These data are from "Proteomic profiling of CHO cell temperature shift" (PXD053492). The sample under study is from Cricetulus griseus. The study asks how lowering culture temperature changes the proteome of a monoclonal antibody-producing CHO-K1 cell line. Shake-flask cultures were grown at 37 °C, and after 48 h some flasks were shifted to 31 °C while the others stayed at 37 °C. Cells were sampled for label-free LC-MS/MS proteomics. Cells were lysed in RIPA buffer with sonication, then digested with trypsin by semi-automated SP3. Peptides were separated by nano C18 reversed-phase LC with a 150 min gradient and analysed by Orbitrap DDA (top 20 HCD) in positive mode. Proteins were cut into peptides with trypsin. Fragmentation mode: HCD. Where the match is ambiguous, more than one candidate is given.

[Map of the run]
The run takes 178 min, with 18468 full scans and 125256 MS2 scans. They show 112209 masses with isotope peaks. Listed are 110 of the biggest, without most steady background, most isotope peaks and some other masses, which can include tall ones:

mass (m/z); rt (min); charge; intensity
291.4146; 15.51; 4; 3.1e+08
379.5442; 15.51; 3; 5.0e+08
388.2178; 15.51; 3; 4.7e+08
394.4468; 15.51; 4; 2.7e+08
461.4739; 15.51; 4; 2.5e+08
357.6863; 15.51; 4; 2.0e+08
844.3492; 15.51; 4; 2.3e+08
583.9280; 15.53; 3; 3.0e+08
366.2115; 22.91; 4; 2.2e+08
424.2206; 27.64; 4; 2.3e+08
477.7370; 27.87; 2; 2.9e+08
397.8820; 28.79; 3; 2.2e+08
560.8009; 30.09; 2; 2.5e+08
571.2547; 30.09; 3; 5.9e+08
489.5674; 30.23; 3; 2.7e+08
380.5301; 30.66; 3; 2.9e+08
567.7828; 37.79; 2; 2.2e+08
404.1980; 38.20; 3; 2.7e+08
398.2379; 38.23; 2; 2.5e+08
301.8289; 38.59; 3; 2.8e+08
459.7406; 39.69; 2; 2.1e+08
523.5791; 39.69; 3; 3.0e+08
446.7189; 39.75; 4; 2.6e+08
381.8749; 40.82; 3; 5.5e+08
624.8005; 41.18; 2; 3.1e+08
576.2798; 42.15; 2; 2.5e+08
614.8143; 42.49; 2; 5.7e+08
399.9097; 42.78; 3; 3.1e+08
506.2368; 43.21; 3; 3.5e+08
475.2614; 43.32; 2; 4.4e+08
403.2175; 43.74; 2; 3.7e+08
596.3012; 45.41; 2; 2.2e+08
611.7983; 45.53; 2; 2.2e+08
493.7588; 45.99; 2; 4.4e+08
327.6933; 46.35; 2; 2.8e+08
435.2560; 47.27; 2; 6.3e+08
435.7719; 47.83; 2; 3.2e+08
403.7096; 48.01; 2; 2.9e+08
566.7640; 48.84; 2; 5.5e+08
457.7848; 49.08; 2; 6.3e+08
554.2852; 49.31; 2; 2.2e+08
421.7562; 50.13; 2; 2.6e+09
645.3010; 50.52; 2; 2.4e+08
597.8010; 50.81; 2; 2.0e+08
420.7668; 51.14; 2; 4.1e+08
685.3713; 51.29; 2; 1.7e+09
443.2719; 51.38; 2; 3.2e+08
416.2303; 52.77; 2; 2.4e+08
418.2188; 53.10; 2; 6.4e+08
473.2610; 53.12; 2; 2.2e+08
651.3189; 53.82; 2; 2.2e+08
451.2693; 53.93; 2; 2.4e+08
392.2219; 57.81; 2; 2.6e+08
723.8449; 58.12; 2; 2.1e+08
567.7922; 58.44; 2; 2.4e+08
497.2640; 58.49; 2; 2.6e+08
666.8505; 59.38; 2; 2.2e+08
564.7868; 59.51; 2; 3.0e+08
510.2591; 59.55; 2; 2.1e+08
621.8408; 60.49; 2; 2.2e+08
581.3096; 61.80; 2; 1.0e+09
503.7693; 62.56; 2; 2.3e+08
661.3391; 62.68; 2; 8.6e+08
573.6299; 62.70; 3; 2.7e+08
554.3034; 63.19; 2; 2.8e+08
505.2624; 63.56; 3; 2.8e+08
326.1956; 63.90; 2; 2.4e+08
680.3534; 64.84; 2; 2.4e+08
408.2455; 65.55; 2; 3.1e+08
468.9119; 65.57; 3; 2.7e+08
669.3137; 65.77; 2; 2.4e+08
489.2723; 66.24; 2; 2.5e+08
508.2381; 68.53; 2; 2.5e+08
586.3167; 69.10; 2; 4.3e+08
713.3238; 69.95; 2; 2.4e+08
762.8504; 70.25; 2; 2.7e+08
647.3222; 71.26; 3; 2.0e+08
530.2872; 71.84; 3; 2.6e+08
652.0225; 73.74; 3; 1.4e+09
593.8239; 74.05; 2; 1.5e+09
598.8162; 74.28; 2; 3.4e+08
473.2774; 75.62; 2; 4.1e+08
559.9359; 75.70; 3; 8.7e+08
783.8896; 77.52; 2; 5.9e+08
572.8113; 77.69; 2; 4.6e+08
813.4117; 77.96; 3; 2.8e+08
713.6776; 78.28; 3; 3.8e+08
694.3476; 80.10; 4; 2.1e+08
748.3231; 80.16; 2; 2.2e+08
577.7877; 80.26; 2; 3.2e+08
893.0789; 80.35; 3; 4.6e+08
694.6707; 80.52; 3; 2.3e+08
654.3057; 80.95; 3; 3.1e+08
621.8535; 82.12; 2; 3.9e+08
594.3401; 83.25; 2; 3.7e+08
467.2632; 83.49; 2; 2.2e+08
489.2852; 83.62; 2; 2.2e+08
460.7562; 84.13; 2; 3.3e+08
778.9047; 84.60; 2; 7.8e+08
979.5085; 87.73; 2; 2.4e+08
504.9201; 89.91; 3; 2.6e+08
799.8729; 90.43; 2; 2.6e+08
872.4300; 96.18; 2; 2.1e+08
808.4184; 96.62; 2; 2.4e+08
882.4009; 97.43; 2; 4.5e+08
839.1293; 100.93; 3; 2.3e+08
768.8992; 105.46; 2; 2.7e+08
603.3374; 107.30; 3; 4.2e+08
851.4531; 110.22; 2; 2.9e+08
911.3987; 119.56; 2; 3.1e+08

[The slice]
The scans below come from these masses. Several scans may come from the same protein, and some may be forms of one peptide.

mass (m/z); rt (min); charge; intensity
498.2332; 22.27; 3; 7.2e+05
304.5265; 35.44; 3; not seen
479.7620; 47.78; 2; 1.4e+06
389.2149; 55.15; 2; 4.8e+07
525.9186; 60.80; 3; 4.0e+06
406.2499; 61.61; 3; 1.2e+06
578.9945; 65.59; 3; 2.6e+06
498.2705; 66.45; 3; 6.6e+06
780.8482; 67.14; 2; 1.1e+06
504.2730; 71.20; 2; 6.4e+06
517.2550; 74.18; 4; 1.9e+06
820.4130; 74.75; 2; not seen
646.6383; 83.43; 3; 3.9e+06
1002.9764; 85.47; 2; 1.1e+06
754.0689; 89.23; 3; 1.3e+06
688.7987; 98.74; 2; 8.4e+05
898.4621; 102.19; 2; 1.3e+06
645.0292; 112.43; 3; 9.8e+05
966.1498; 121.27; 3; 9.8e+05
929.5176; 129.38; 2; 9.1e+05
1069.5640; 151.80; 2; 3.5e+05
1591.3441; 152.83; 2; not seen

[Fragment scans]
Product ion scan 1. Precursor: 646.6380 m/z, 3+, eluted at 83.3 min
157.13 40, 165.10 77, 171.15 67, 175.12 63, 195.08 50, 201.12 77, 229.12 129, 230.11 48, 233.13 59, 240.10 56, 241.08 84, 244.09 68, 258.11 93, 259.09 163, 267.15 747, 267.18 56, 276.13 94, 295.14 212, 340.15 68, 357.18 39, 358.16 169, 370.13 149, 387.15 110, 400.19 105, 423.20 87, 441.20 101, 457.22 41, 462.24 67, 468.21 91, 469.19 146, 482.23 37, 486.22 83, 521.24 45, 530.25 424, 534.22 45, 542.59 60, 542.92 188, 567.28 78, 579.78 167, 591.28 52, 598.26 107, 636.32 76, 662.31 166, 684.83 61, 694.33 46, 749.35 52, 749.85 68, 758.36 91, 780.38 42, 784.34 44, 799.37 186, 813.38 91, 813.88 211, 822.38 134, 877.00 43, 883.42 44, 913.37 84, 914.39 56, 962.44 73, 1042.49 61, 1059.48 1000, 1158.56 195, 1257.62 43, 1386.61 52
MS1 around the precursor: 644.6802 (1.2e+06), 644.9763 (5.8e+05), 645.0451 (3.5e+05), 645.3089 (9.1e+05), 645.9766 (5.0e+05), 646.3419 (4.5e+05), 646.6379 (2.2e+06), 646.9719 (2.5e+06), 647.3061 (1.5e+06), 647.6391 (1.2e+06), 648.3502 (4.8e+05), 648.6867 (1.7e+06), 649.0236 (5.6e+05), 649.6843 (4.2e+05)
Ion assignments:
y3 462.24
y4 591.28
y5 662.31
y6 799.37
y6^2 400.19
y7 962.44
y8 1059.48
y8^2 530.25
y9 1158.56
y9^2 579.78
y10 1257.62
y12^2 758.36
y13^2 822.38
b2 295.14
b3 423.20
y8-H2O^2 521.24
y11-H2O^2 684.83
y12-H2O^2 749.35
y13-H2O^2 813.38
y13-NH3^2 813.88
a2 267.15
int EV-CO 201.12
int EV 229.12
int QE-CO 230.11
int QE 258.11
int FQ 276.13
int EEV-H2O 340.15
int EEV 358.16
int QEE 387.15
int FQEE 534.22
int PYHAE 598.26
int PYHAEW 784.34
y12-H2O^2 13C 749.85
Putative IDs:
- FFQEEVVPYHAEWEK | 99%
From: Long-chain specific acyl-CoA dehydrogenase, mitochondrial (Acadl, A0A061IJV6)

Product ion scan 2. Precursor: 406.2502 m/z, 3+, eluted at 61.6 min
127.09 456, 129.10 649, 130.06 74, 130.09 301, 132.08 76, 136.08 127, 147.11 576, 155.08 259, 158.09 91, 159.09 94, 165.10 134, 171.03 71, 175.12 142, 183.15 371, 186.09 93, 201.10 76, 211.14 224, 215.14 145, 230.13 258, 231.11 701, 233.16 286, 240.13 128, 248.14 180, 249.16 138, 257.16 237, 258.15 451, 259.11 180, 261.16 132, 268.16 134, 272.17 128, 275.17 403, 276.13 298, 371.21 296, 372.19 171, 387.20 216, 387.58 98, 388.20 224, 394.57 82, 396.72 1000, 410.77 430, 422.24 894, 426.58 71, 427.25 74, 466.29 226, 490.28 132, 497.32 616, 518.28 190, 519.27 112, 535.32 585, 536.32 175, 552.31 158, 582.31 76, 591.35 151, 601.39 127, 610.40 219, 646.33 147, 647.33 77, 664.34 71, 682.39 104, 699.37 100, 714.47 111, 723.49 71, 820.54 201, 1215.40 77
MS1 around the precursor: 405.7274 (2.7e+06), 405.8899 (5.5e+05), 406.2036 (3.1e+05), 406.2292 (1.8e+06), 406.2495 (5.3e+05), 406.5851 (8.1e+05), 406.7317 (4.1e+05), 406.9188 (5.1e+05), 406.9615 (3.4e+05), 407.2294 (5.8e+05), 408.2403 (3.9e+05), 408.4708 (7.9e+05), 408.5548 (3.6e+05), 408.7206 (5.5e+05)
Ion assignments:
y1 175.12
y2 272.17
y4 497.32
y4^2 249.16
y5 610.40
y6 723.49
y7 820.54
y7^2 410.77
b2 155.08
b3 268.16
y1-NH3 158.09
y8-H2O^2 466.29
a2 127.09
Putative IDs:
- GPLEPILPKPR | 99%
From: RanBP-type and C3HC4-type zinc finger-containing protein 1 (Rbck1, A0A8C2LYT3)

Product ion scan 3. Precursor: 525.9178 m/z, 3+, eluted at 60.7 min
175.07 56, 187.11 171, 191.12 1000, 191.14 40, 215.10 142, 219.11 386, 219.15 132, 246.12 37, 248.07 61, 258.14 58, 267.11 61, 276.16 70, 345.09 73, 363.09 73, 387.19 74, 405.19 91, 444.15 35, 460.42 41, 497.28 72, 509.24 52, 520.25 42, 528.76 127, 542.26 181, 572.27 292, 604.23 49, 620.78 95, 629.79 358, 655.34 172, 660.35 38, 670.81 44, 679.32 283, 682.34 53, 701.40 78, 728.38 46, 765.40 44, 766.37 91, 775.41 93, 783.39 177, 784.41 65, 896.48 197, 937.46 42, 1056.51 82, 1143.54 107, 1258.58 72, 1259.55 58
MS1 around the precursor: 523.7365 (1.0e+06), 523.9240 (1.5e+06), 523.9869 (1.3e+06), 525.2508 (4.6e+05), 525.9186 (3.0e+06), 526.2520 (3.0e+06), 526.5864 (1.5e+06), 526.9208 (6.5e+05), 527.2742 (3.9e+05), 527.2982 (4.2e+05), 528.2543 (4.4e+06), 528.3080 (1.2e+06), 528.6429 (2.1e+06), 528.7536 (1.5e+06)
Ion assignments:
y2 276.16
y3 405.19
y4 542.26
y5 655.34
y6 783.39
y7 896.48
y8 1056.51
y8^2 528.76
y9 1143.54
y9^2 572.27
y10 1258.58
y10^2 629.79
y11^2 679.32
b2 219.11
b5 520.25
y2-H2O 258.14
y3-H2O 387.19
y6-H2O 765.40
y6-NH3 766.37
y10-H2O^2 620.78
y11-NH3^2 670.81
a2 191.12
int VD-CO 187.11
int VD 215.10
int SC[+57.0215] 248.07
int HE 267.11
int DSC[+57.0215]-H2O 345.09
int DSC[+57.0215] 363.09
int LHEE 509.24
Putative IDs:
- AFVDSC[+57.0215]LQLHEEK | 99%
From: Long-chain specific acyl-CoA dehydrogenase, mitochondrial (Acadl, A0A061IJV6)

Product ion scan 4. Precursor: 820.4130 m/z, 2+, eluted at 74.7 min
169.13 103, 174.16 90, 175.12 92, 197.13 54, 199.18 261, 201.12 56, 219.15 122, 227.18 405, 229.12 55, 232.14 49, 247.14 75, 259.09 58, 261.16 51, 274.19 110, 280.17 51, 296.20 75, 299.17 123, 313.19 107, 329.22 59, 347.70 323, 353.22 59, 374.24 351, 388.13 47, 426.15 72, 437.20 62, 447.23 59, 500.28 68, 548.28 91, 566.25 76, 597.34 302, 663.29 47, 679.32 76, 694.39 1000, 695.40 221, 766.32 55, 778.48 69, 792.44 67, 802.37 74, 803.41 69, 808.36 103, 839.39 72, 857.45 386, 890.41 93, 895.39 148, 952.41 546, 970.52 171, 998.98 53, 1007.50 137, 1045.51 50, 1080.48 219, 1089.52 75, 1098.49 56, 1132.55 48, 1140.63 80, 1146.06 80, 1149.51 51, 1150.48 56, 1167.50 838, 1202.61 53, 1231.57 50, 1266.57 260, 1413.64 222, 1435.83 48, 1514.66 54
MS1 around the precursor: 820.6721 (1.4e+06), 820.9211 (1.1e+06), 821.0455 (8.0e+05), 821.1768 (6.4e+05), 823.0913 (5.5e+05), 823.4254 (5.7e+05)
Ion assignments:
y1 175.12
y2 232.14
y4 447.23
y5 548.28
y6 679.32
y7 808.36
y8 895.39
y9 952.41
y10 1080.48
y11 1167.50
y12 1266.57
y13 1413.64
b2 227.18
b3 374.24
y11-NH3 1150.48
a2 199.18
int FV-CO 219.15
int FV 247.14
int LF 261.16
Putative IDs:
- ILFVSQGSEMTSQGR | 90%
From: Ufm1-specific protease 2 (Ufsp2, A0A9J7F3I7)

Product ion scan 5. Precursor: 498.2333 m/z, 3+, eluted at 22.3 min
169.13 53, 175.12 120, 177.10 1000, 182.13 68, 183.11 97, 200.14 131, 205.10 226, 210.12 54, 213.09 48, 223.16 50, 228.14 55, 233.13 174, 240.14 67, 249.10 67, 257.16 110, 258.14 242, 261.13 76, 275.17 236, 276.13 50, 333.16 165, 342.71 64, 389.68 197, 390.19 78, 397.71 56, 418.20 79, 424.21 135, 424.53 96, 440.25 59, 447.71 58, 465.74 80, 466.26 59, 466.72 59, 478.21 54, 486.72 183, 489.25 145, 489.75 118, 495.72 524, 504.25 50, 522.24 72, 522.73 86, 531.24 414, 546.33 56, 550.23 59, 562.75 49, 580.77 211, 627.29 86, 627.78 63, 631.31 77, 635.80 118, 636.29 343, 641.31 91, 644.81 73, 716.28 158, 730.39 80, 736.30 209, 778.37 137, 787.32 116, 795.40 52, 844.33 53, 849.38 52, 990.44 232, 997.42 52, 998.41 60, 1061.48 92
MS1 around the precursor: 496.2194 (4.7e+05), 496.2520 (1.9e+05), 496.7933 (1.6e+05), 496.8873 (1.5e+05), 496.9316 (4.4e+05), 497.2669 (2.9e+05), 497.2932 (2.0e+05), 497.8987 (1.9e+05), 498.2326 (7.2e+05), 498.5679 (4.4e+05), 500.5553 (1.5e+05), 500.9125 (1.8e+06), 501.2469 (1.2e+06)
Ion assignments:
y2 275.17
y4 504.25
y5 641.31
y6 778.37
y6^2 389.68
y8 990.44
y8^2 495.72
y9 1061.48
y9^2 531.24
y10^2 580.77
y11^2 644.81
b2 205.10
b3 333.16
y2-H2O 257.16
y2-NH3 258.14
y9-H2O^2 522.24
y9-NH3^2 522.73
y11-H2O^2 635.80
y11-NH3^2 636.29
b9-NH3^2 486.72
a2 177.10
int QV-CO 200.14
int PD 213.09
int QV 228.14
int FQ 276.13
int PDHHND 716.28
Putative IDs:
- GFQVAPDHHNDQK | 99%
From: Cytoplasmic aconitate hydratase (H671_2g6033, A0A061IHU7)

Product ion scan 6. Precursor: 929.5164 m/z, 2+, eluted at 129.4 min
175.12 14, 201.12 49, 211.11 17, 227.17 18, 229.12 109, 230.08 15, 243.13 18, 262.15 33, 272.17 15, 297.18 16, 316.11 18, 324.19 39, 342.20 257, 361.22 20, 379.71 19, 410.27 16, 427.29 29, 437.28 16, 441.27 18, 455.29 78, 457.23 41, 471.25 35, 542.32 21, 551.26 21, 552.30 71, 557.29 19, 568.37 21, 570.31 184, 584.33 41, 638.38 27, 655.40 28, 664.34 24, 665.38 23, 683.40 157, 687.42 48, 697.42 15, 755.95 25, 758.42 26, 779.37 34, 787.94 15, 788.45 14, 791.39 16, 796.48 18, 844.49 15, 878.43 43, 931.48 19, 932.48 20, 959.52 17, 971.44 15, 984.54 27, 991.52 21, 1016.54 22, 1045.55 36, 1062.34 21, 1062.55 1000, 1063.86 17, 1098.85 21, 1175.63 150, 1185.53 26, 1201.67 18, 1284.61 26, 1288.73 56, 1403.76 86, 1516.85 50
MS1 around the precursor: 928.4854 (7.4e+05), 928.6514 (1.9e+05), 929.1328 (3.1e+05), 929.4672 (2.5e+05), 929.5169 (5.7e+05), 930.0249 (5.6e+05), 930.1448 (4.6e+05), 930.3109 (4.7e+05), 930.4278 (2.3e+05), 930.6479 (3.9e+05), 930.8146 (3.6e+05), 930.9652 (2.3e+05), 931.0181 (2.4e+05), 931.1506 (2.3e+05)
Ion assignments:
y1 175.12
y2 262.15
y3 361.22
y6 687.42
y9 1062.55
y10 1175.63
y11 1288.73
y12 1403.76
y13 1516.85
b2 229.12
b3 342.20
b4 455.29
b5 570.31
b6 683.40
b7 796.48
b2-H2O 211.11
b3-H2O 324.19
b4-H2O 437.28
b5-H2O 552.30
b6-H2O 665.38
a2 201.12
a4 427.29
a5 542.32
a6 655.40
int IL 227.17
int DN 230.08
int VILD 441.27
Putative IDs:
- EVILDLIPYDNIVVSR | 99%
From: Sulfhydryl oxidase (Qsox2, A0A8C2MNR9)

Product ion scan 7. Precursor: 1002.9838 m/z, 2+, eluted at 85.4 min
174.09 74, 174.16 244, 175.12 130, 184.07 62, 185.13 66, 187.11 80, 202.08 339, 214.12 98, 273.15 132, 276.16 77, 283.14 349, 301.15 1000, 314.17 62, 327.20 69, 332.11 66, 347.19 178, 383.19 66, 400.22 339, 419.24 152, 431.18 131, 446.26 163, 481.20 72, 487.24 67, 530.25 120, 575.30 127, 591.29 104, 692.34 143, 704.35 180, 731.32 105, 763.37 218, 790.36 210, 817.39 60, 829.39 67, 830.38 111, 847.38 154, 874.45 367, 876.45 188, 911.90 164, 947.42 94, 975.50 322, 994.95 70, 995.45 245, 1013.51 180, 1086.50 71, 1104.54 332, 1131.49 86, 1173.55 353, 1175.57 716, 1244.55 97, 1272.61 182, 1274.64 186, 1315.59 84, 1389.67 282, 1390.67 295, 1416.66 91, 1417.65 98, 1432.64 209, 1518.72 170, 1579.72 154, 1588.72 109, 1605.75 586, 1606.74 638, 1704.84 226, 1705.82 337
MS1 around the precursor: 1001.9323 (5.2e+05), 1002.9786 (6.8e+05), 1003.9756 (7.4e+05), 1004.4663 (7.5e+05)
Ion assignments:
y2 276.16
y3 347.19
y4 446.26
y5 575.30
y6 704.35
y8 874.45
y9 975.50
y10 1104.54
y11 1175.57
y12 1274.64
y13 1389.67
y14 1518.72
y15 1605.75
y16 1704.84
b2 202.08
b3 301.15
b4 400.22
b5 487.24
b7 731.32
b8 830.38
y15-NH3 1588.72
b2-H2O 184.07
b3-H2O 283.14
b4-NH3 383.19
a2 174.09
a3 273.15
int SV 187.11
int SED 332.11
int VSED 431.18
y13 13C 1390.67
y15 13C 1606.74
Putative IDs:
- NSVVSEDVAETGIEEVAEK | 99%
From: DNA-directed RNA polymerase subunit (Polr1f, A0A8C2QC28)

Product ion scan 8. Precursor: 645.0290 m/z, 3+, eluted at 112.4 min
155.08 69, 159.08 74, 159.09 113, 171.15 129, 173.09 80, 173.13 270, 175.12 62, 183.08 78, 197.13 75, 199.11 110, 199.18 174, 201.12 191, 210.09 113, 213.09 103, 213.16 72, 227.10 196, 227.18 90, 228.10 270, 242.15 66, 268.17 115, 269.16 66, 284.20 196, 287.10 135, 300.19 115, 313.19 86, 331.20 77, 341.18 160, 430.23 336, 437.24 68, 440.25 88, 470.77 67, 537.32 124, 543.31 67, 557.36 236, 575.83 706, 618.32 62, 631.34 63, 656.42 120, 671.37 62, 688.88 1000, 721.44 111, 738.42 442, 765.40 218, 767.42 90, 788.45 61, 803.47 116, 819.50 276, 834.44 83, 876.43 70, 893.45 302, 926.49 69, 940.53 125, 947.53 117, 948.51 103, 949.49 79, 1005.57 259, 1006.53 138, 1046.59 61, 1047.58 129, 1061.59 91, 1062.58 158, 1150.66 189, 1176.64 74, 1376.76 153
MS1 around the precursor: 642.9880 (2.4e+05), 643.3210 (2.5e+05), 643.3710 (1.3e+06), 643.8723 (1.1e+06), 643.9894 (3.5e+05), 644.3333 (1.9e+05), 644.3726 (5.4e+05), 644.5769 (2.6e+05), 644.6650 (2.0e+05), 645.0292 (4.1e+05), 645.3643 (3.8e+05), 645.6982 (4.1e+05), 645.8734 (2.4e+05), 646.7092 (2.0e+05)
Ion assignments:
y4 430.23
y5 543.31
y7 803.47
y8 940.53
y8^2 470.77
y10 1150.66
y10^2 575.83
y12 1376.76
y12^2 688.88
y13^2 738.42
b2 159.08
y11-H2O^2 631.34
b3-H2O 228.10
b4-H2O 341.18
b5-H2O 440.25
int LPG 268.17
int SIV 300.19
int PEPL 437.24
int PLHFLL 721.44
Putative IDs:
- GTSIVVPEPLHFLLPGEK | 90%
From: Ufm1-specific protease 2 (Ufsp2, A0A9J7F3I7)

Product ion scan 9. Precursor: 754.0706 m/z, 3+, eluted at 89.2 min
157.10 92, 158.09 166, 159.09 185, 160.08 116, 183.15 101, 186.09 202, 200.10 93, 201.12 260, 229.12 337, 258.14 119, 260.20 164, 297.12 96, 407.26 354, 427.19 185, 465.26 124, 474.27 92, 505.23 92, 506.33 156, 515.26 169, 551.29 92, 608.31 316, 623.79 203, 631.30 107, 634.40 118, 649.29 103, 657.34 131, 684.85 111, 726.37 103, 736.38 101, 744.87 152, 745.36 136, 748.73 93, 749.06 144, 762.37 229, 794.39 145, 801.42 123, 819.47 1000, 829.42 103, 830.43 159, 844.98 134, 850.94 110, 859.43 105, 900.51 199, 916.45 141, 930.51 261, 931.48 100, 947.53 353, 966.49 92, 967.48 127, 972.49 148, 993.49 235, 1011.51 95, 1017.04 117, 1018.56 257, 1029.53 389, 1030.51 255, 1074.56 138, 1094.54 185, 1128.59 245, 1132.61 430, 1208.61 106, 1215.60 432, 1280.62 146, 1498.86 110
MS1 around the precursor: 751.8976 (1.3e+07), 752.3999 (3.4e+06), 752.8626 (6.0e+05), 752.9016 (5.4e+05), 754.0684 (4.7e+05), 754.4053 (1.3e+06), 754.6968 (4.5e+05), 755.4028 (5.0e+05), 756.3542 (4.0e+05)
Ion assignments:
y2 260.20
y3 407.26
y4 506.33
y5 634.40
y7 819.47
y8 947.53
y8^2 474.27
y9 1018.56
y10 1132.61
y14 1498.86
b2 229.12
b4 505.23
b6 762.37
b7 859.43
b8 972.49
b9 1029.53
b9^2 515.26
b10 1128.59
b12^2 657.34
y8-NH3 930.51
b9-H2O 1011.51
a2 201.12
int GV 157.10
int NA-CO 158.09
int NA 186.09
int AQ 200.10
int EK 258.14
Putative IDs:
- IDFEKEPLGVNAQGQQVFLK | 99%
From: Cytoplasmic aconitate hydratase (H671_2g6033, A0A061IHU7)

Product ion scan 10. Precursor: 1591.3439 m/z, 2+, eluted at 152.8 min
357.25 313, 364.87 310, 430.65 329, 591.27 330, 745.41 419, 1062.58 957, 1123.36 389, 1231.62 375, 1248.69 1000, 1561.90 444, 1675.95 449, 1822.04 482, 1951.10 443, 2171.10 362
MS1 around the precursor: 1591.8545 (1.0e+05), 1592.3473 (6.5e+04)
Ion assignments:
y3 357.25
y7 745.41
y10 1062.58
y12 1248.69
y15 1561.90
y17 1822.04
y18 1951.10
b11 1231.62
Putative IDs:
- IEGLTDEFVNLEFLSLISVGLFSVSDLPK | 90%
From: Acidic leucine-rich nuclear phosphoprotein 32 family member (Anp32b, A0A8C2LFU1)

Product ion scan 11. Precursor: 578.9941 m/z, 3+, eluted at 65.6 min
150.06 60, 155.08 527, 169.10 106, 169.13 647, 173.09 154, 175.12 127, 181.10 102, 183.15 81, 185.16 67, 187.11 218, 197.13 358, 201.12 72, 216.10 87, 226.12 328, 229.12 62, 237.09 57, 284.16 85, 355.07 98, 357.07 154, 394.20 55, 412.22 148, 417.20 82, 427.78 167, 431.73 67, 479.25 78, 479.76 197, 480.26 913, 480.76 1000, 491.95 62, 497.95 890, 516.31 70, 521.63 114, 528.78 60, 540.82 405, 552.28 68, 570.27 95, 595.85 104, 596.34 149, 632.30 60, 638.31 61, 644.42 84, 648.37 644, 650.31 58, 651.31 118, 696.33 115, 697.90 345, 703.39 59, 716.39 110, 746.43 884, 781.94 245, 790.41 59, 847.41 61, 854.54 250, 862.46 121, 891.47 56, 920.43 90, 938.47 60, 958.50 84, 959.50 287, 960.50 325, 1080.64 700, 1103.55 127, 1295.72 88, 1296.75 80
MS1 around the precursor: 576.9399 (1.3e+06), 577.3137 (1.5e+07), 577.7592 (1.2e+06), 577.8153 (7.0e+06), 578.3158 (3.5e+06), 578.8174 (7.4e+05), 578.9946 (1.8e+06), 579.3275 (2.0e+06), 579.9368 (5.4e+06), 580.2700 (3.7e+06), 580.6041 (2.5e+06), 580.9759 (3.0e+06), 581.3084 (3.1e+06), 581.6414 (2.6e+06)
Ion assignments:
y1 175.12
y4 516.31
y7 854.54
y7^2 427.78
y9 1080.64
y9^2 540.82
y11 1295.72
y11^2 648.37
y12^2 697.90
y13^2 746.43
y13^3 497.95
y14^2 781.94
y14^3 521.63
b2 173.09
y10-H2O^2 595.85
y10-NH3^2 596.34
b2-H2O 155.08
b3-H2O 226.12
b7-NH3 638.31
int AP 169.10
int PV-CO 169.13
int VS 187.11
int PV 197.13
int SQ 216.10
int PVS 284.16
int PVSQ 412.22
Putative IDs:
- ATAPVSQPEPIKELVR | 99%
From: RNA exonuclease 4 (A0A8C2LZG7)

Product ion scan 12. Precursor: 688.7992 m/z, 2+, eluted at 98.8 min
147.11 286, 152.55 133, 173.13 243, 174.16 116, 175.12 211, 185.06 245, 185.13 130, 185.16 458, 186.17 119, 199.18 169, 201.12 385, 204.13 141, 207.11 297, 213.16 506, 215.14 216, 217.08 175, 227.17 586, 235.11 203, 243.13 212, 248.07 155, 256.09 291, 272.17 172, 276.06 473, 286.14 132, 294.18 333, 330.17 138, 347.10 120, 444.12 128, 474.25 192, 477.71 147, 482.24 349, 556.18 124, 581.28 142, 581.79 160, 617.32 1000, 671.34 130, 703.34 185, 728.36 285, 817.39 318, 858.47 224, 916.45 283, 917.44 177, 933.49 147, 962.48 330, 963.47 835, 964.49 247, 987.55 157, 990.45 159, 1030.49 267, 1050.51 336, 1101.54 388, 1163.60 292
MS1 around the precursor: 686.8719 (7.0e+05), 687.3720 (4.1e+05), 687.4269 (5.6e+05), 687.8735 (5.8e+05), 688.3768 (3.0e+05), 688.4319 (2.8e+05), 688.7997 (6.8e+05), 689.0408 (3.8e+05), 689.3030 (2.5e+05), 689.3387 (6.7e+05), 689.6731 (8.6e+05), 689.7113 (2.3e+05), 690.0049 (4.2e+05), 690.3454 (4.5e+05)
Ion assignments:
y1 147.11
y2 294.18
y5 703.34
y6 817.39
y7 916.45
y8 1030.49
y9 1101.54
b2 276.06
b3 347.10
b4-NH3 444.12
a2 248.07
Putative IDs:
- DC[+57.0215]ANVNDFFFK | 99%
From: Serine/threonine-protein kinase RIO1 (I79_008473, G3HD94)

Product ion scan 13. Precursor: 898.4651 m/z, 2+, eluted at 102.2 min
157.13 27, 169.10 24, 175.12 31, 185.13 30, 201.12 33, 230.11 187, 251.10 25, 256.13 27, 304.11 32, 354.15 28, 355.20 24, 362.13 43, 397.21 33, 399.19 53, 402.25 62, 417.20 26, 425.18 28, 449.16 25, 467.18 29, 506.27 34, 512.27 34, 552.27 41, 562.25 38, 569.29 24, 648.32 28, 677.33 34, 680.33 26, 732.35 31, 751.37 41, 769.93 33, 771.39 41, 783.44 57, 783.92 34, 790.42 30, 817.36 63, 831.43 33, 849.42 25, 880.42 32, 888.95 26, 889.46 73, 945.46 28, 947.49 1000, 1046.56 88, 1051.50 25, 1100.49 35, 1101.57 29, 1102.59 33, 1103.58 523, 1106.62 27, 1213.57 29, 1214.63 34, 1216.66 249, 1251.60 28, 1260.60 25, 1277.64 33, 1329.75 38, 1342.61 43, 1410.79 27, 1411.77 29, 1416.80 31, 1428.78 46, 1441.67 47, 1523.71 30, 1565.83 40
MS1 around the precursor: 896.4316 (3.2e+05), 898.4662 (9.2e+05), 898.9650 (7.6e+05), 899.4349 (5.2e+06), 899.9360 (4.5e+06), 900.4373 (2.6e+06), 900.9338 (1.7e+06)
Ion assignments:
y1 175.12
y3 402.25
y5 680.33
y6 751.37
y8 947.49
y9 1046.56
y10 1103.58
y11 1216.66
y12 1329.75
b2 251.10
b4 467.18
b3-H2O 362.13
b4-H2O 449.16
b5-H2O 562.25
b7-H2O 732.35
b8-H2O 831.43
prec-H2O^2 889.46
int SL 201.12
int SES 304.11
int SESL 417.20
Putative IDs:
- YSESLLGVPVAYDNIR | 99%
From: DNA-directed RNA polymerase subunit (Polr1f, A0A8C2QC28)

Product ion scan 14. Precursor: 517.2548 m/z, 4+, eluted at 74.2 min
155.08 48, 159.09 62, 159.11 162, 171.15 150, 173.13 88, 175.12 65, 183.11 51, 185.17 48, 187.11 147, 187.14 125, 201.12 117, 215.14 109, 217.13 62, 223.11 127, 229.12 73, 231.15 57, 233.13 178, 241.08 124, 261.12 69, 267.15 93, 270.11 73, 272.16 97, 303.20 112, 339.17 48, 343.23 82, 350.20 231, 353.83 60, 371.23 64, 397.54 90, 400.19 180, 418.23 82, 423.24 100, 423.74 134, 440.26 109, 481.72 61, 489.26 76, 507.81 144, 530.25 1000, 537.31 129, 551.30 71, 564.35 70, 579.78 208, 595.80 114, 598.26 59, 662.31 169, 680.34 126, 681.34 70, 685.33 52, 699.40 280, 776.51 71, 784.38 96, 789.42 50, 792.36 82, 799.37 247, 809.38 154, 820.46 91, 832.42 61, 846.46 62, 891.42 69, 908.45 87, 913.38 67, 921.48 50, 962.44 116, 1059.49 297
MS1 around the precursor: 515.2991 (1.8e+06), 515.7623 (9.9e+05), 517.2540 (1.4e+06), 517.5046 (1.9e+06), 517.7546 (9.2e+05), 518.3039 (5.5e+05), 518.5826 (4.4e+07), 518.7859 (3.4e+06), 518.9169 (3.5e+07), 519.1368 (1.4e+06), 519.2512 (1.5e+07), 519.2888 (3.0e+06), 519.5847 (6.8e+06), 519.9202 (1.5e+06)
Against scan 1, the neutral mass is about 128.10 Da heavier. Shared peaks include scan 1's y5, y6, y6^2, y7, y8, y8^2 and y9^2. Moved by the same mass: that scan's b2 to 423.24 (b3 here), b3 to 551.30 (b4 here).
Ion assignments:
y5 662.31
y6 799.37
y6^2 400.19
y7 962.44
y7^2 481.72
y8 1059.49
y8^2 530.25
y8^3 353.83
y9^2 579.78
b3 423.24
b4 551.30
b5 680.34
b6 809.38
b7 908.45
y3-NH3^2 223.11
y11-NH3^2 685.33
b4-H2O^2 267.15
b6-NH3 792.36
b7-NH3 891.42
int EV-CO 201.12
int EV 229.12
int PY-CO 233.13
int PY 261.12
int PYHAE 598.26
W immonium 159.09
Putative IDs:
- KFFQEEVVPYHAEWEK | 99%
From: Long-chain specific acyl-CoA dehydrogenase, mitochondrial (Acadl, A0A061IJV6)

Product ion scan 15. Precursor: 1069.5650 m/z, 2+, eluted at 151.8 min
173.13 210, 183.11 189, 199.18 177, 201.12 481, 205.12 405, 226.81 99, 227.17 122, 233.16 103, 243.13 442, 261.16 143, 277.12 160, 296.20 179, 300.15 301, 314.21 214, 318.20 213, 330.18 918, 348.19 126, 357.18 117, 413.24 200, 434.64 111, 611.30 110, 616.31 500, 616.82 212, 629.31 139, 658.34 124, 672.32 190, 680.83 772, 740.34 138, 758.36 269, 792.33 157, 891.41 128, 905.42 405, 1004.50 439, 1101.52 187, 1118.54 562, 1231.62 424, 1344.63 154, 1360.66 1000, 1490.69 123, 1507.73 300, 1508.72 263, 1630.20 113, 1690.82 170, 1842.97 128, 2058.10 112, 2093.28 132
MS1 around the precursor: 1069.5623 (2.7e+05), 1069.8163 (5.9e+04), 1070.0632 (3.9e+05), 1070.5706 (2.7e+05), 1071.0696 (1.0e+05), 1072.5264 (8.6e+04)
Ion assignments:
y2 205.12
y3 318.20
b2 243.13
b3 300.15
b4 413.24
b6 629.31
b7 758.36
b8 905.42
b9 1004.50
b10 1118.54
b11 1231.62
b12 1360.66
b13 1507.73
b6-H2O 611.30
b7-H2O 740.34
b10-NH3 1101.52
b13-NH3 1490.69
b15-NH3 1690.82
int LS-CO 173.13
int LS-H2O 183.11
int LI-CO 199.18
int LS 201.12
int LI 227.17
int FL 261.16
int EF 277.12
int LSL-H2O 296.20
int LSL 314.21
int FLS-H2O 330.18
int FLS 348.19
int NLE 357.18
Putative IDs:
- IEGLTDEFVNLEFLSLISV | 99%
From: Acidic leucine-rich nuclear phosphoprotein 32 family member (Anp32b, A0A8C2LFU1)

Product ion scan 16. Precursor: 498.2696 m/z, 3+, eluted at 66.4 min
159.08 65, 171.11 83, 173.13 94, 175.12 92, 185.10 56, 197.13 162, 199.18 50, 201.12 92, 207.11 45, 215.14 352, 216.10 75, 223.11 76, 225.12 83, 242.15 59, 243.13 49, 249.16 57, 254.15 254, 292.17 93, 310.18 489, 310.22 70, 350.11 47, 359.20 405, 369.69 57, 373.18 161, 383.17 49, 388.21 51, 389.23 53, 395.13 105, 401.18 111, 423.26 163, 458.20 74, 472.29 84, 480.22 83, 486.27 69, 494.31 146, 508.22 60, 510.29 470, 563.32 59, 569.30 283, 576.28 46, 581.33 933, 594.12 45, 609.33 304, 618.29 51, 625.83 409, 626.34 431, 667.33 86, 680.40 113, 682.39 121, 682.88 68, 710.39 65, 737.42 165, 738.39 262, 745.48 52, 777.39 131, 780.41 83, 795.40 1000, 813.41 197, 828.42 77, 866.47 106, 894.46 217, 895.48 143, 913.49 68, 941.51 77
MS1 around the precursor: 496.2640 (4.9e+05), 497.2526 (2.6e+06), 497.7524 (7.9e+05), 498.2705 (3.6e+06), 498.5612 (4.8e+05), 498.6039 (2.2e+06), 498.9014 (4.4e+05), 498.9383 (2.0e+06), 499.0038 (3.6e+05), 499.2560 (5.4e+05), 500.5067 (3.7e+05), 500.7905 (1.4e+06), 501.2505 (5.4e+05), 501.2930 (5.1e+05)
Ion assignments:
y2 310.18
y3 423.26
y4 510.29
y5 581.33
y6 680.40
y7 737.42
y8 866.47
y10^2 569.30
y11^2 625.83
y12^2 682.39
b2 243.13
b7 813.41
y2-H2O 292.17
y5-H2O 563.32
b2-H2O 225.12
b4-H2O 494.31
b5-H2O 609.33
b6-H2O 738.39
b6-H2O^2 369.69
b7-H2O 795.40
b8-H2O 894.46
a2 215.14
int AS 159.08
int VA 171.11
int SL-CO 173.13
int SL 201.12
int RDE-H2O 383.17
int RDE 401.18
int RDEG 458.20
y11^2 13C 626.34
Putative IDs:
- ELIRDEGVASLYK | 99%
From: Mitochondrial carnitine/acylcarnitine carrier protein (Slc25a20, G3IB81)

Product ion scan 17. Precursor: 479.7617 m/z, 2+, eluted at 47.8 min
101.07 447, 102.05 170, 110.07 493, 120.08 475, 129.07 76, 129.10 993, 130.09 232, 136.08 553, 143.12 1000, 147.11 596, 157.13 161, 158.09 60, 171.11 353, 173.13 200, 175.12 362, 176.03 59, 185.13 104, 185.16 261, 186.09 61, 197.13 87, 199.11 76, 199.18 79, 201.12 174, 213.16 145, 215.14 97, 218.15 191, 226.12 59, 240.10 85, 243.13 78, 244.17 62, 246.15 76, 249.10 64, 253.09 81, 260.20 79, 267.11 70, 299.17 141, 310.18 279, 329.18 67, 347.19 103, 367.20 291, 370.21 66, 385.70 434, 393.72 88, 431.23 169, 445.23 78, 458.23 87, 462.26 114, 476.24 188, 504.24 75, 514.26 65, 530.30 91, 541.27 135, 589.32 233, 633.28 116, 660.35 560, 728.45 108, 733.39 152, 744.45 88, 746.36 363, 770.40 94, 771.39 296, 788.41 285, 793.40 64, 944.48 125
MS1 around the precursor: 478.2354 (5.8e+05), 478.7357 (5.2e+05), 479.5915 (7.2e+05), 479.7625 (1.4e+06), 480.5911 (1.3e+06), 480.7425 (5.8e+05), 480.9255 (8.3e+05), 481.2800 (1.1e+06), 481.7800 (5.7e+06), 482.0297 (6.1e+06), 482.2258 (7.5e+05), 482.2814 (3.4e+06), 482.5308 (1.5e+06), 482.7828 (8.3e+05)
Ion assignments:
y1 147.11
y2 218.15
y3 347.19
y4 476.24
y5 589.32
y6 660.35
y7 788.41
b2 171.11
b3 299.17
b4 370.21
y1-H2O 129.10
y1-NH3 130.09
y2-NH3 201.12
y3-H2O 329.18
y4-H2O 458.23
y7-H2O 770.40
y7-NH3 771.39
y7-H2O^2 385.70
a2 143.12
Q immonium 101.07
E immonium 102.05
Putative IDs:
- GLQALEEAK | 99%
From: Sulfhydryl oxidase (Qsox2, A0A8C2MNR9)

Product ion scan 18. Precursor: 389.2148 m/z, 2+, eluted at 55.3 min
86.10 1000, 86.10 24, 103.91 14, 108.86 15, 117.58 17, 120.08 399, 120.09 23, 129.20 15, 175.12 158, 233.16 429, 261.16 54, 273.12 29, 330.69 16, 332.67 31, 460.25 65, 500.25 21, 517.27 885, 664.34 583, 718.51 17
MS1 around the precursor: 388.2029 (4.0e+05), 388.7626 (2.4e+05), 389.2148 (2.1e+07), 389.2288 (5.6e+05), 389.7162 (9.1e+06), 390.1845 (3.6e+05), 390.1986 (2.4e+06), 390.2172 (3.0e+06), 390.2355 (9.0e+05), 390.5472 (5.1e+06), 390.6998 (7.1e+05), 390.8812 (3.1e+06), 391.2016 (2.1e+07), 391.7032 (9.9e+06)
Ion assignments:
y1 175.12
y4 460.25
y5 517.27
y6 664.34
y6^2 332.67
b2 261.16
y2-NH3 273.12
a2 233.16
L/I immonium 86.10
F immonium 120.08
Putative IDs:
- IFGGLDR | 75%
- other | 25%
From: Acidic leucine-rich nuclear phosphoprotein 32 family member (Anp32b, A0A8C2LFU1), if the peptide is right

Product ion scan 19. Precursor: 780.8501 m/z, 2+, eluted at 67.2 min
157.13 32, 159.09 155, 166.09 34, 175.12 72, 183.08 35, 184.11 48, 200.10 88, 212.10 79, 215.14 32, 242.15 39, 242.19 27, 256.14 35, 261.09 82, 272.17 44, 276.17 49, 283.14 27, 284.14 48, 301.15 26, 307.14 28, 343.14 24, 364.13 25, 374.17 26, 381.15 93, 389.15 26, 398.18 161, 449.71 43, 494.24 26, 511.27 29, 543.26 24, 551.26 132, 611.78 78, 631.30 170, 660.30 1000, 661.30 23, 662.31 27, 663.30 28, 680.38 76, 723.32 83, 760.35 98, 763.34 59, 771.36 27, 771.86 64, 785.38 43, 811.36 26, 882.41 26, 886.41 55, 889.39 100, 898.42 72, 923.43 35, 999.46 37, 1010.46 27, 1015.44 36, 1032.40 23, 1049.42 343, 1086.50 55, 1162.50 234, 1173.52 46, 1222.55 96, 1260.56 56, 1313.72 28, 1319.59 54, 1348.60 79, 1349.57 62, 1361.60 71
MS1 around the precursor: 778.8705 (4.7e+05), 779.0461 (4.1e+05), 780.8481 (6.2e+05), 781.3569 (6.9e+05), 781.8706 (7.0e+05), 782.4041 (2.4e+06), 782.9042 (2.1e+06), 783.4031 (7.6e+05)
Ion assignments:
y2 307.14
y4 551.26
y7 886.41
y8 1015.44
y9 1086.50
y10 1173.52
y11 1260.56
y12 1361.60
b2 200.10
b3 301.15
b10 1010.46
b2-NH3 183.08
b3-H2O 283.14
Putative IDs:
- AQTSSAETSFPFC[+57.0215]K | 99%
From: Mitotic spindle assembly checkpoint protein MAD1 (MAD1L1, Q80YF0)

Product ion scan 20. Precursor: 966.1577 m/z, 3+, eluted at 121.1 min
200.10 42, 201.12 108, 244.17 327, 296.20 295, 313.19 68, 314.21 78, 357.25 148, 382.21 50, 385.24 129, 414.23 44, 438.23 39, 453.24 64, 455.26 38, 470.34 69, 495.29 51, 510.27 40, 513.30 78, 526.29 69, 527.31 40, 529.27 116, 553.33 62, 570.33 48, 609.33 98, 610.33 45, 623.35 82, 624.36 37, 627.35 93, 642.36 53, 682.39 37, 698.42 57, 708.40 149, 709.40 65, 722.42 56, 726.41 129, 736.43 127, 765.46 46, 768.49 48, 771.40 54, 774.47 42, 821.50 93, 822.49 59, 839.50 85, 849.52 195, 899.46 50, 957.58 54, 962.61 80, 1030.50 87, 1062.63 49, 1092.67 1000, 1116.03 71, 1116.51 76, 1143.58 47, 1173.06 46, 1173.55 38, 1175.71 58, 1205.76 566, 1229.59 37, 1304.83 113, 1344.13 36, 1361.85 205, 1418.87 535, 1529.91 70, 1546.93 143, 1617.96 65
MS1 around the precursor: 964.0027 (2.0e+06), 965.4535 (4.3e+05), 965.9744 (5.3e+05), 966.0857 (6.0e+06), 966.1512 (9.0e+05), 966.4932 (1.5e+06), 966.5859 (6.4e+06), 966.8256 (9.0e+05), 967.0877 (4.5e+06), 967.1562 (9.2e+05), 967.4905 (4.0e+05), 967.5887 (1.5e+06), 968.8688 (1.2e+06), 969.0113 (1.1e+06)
Ion assignments:
y4 529.27
y5 642.36
y6 771.40
y7 899.46
y8 1030.50
y9 1143.58
y18^2 1116.03
b6 553.33
Putative IDs:
- LPASALLGEENKGFYYLMQELPQER | 90%
From: Long-chain specific acyl-CoA dehydrogenase, mitochondrial (Acadl, A0A061IJV6)
Looks chimeric with: VTIAQGGVLPNIQAVLLPK, 2+, precursor 966.08. Ions: b2 201.12, y2 244.17, b3 314.21, y3 357.25, b4 385.24, y4 470.34, b5 513.30, b6 570.33, b7 627.35, b8 726.41, y7 768.49, b9 839.50, y10 1092.67, y11 1205.76, y12 1304.83, y13 1361.85, y14 1418.87, y15 1546.93, y16 1617.96

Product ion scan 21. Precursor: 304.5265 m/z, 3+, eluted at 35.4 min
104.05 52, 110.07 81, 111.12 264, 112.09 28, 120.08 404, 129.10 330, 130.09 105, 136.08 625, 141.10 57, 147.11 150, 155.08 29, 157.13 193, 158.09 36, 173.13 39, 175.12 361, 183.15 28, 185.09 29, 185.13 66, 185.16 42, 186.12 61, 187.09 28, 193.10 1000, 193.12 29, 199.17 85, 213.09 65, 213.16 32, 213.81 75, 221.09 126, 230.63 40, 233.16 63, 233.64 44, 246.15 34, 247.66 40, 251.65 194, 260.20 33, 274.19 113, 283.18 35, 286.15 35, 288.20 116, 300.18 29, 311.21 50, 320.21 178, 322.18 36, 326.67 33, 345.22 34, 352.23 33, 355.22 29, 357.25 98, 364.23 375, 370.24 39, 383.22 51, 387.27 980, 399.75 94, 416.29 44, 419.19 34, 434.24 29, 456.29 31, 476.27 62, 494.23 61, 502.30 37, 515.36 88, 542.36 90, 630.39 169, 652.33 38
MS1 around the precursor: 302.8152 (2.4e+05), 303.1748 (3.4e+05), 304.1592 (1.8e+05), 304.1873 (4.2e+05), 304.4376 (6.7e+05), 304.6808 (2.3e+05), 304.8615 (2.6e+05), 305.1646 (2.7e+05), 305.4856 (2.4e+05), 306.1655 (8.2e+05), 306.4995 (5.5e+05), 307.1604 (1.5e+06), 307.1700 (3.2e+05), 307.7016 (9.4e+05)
Ion assignments:
y1 147.11
y3 416.29
y4 515.36
y5 630.39
y6^2 364.23
y7^2 399.75
b2 185.13
y1-H2O 129.10
y1-NH3 130.09
y6-H2O^2 355.22
a2 157.13
R-NH3 immonium 112.09
Putative IDs:
- IAPDVLRK | 90%

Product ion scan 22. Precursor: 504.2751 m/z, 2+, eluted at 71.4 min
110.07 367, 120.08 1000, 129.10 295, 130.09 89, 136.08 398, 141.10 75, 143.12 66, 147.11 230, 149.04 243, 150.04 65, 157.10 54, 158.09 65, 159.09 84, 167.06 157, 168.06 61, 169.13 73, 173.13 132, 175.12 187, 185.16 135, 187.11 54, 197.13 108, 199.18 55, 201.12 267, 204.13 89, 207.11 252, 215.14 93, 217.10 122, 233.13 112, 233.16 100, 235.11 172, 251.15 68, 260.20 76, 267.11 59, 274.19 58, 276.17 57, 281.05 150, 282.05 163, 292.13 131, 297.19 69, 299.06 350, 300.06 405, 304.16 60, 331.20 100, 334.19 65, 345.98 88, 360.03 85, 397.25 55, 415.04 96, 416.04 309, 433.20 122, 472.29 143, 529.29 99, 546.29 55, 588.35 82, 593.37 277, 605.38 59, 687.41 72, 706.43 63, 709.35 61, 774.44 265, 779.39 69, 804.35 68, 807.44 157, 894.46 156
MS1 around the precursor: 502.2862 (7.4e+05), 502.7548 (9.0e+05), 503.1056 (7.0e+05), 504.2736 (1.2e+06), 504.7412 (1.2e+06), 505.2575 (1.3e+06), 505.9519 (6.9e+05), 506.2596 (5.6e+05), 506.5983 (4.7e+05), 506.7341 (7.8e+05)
Ion assignments:
y1 175.12
y5 605.38
y7 807.44
y8 894.46
b2 201.12
y1-NH3 158.09
y5-NH3 588.35
a2 173.13
F immonium 120.08
Putative IDs:
- LSSDALVFR | 98%
From: Ufm1-specific protease 2 (Ufsp2, A0A9J7F3I7)

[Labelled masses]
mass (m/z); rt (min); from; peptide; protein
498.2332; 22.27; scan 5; GFQVAPDHHNDQK; Cytoplasmic aconitate hydratase (A0A061IHU7)
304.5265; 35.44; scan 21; IAPDVLRK; -
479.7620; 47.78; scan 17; GLQALEEAK; Qsox2
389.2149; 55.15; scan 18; IFGGLDR (uncertain); Anp32b, if the peptide is right
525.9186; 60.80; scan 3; AFVDSC[+57.0215]LQLHEEK; Acadl
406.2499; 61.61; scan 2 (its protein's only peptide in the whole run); GPLEPILPKPR; Rbck1 (rests on one peptide)
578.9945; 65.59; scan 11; ATAPVSQPEPIKELVR; RNA exonuclease 4 (A0A8C2LZG7)
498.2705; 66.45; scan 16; ELIRDEGVASLYK; Slc25a20
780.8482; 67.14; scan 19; AQTSSAETSFPFC[+57.0215]K; MAD1L1
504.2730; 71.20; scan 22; LSSDALVFR; Ufsp2
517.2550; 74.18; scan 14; KFFQEEVVPYHAEWEK; Acadl
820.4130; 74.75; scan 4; ILFVSQGSEMTSQGR; Ufsp2
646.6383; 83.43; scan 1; FFQEEVVPYHAEWEK; Acadl
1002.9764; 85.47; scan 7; NSVVSEDVAETGIEEVAEK; Polr1f
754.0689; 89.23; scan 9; IDFEKEPLGVNAQGQQVFLK; Cytoplasmic aconitate hydratase (A0A061IHU7)
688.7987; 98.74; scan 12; DC[+57.0215]ANVNDFFFK; Serine/threonine-protein kinase RIO1 (G3HD94)
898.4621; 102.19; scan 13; YSESLLGVPVAYDNIR; Polr1f
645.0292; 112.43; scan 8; GTSIVVPEPLHFLLPGEK; Ufsp2
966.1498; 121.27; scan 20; LPASALLGEENKGFYYLMQELPQER; Acadl
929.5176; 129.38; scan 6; EVILDLIPYDNIVVSR; Qsox2
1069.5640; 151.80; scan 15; IEGLTDEFVNLEFLSLISV; Anp32b
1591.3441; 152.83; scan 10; IEGLTDEFVNLEFLSLISVGLFSVSDLPK; Anp32b

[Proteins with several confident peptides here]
- Scans 1, 3, 14 and 20: 4 peptides of Long-chain specific acyl-CoA dehydrogenase, mitochondrial (Acadl, A0A061IJV6). These scans cover residues 66-81, 268-292 and 346-358 of its 430 residues.
- Scans 4, 8 and 22: 3 peptides of Ufm1-specific protease 2 (Ufsp2, A0A9J7F3I7). These scans cover residues 64-72, 206-223 and 386-400 of its 485 residues.
- Scans 5 and 9: 2 peptides of Cytoplasmic aconitate hydratase (H671_2g6033, A0A061IHU7). These scans cover residues 428-440 and 595-614 of its 916 residues.
- Scans 6 and 17: 2 peptides of Sulfhydryl oxidase (Qsox2, A0A8C2MNR9). These scans cover residues 216-231 and 629-637 of its 689 residues.
- Scans 7 and 13: 2 peptides of DNA-directed RNA polymerase subunit (Polr1f, A0A8C2QC28). These scans cover residues 82-97 and 207-225 of its 329 residues.
- Scans 10 and 15: 2 peptides of Acidic leucine-rich nuclear phosphoprotein 32 family member (Anp32b, A0A8C2LFU1). These scans cover residues 34-62 of its 272 residues. Scan 18 may belong here too.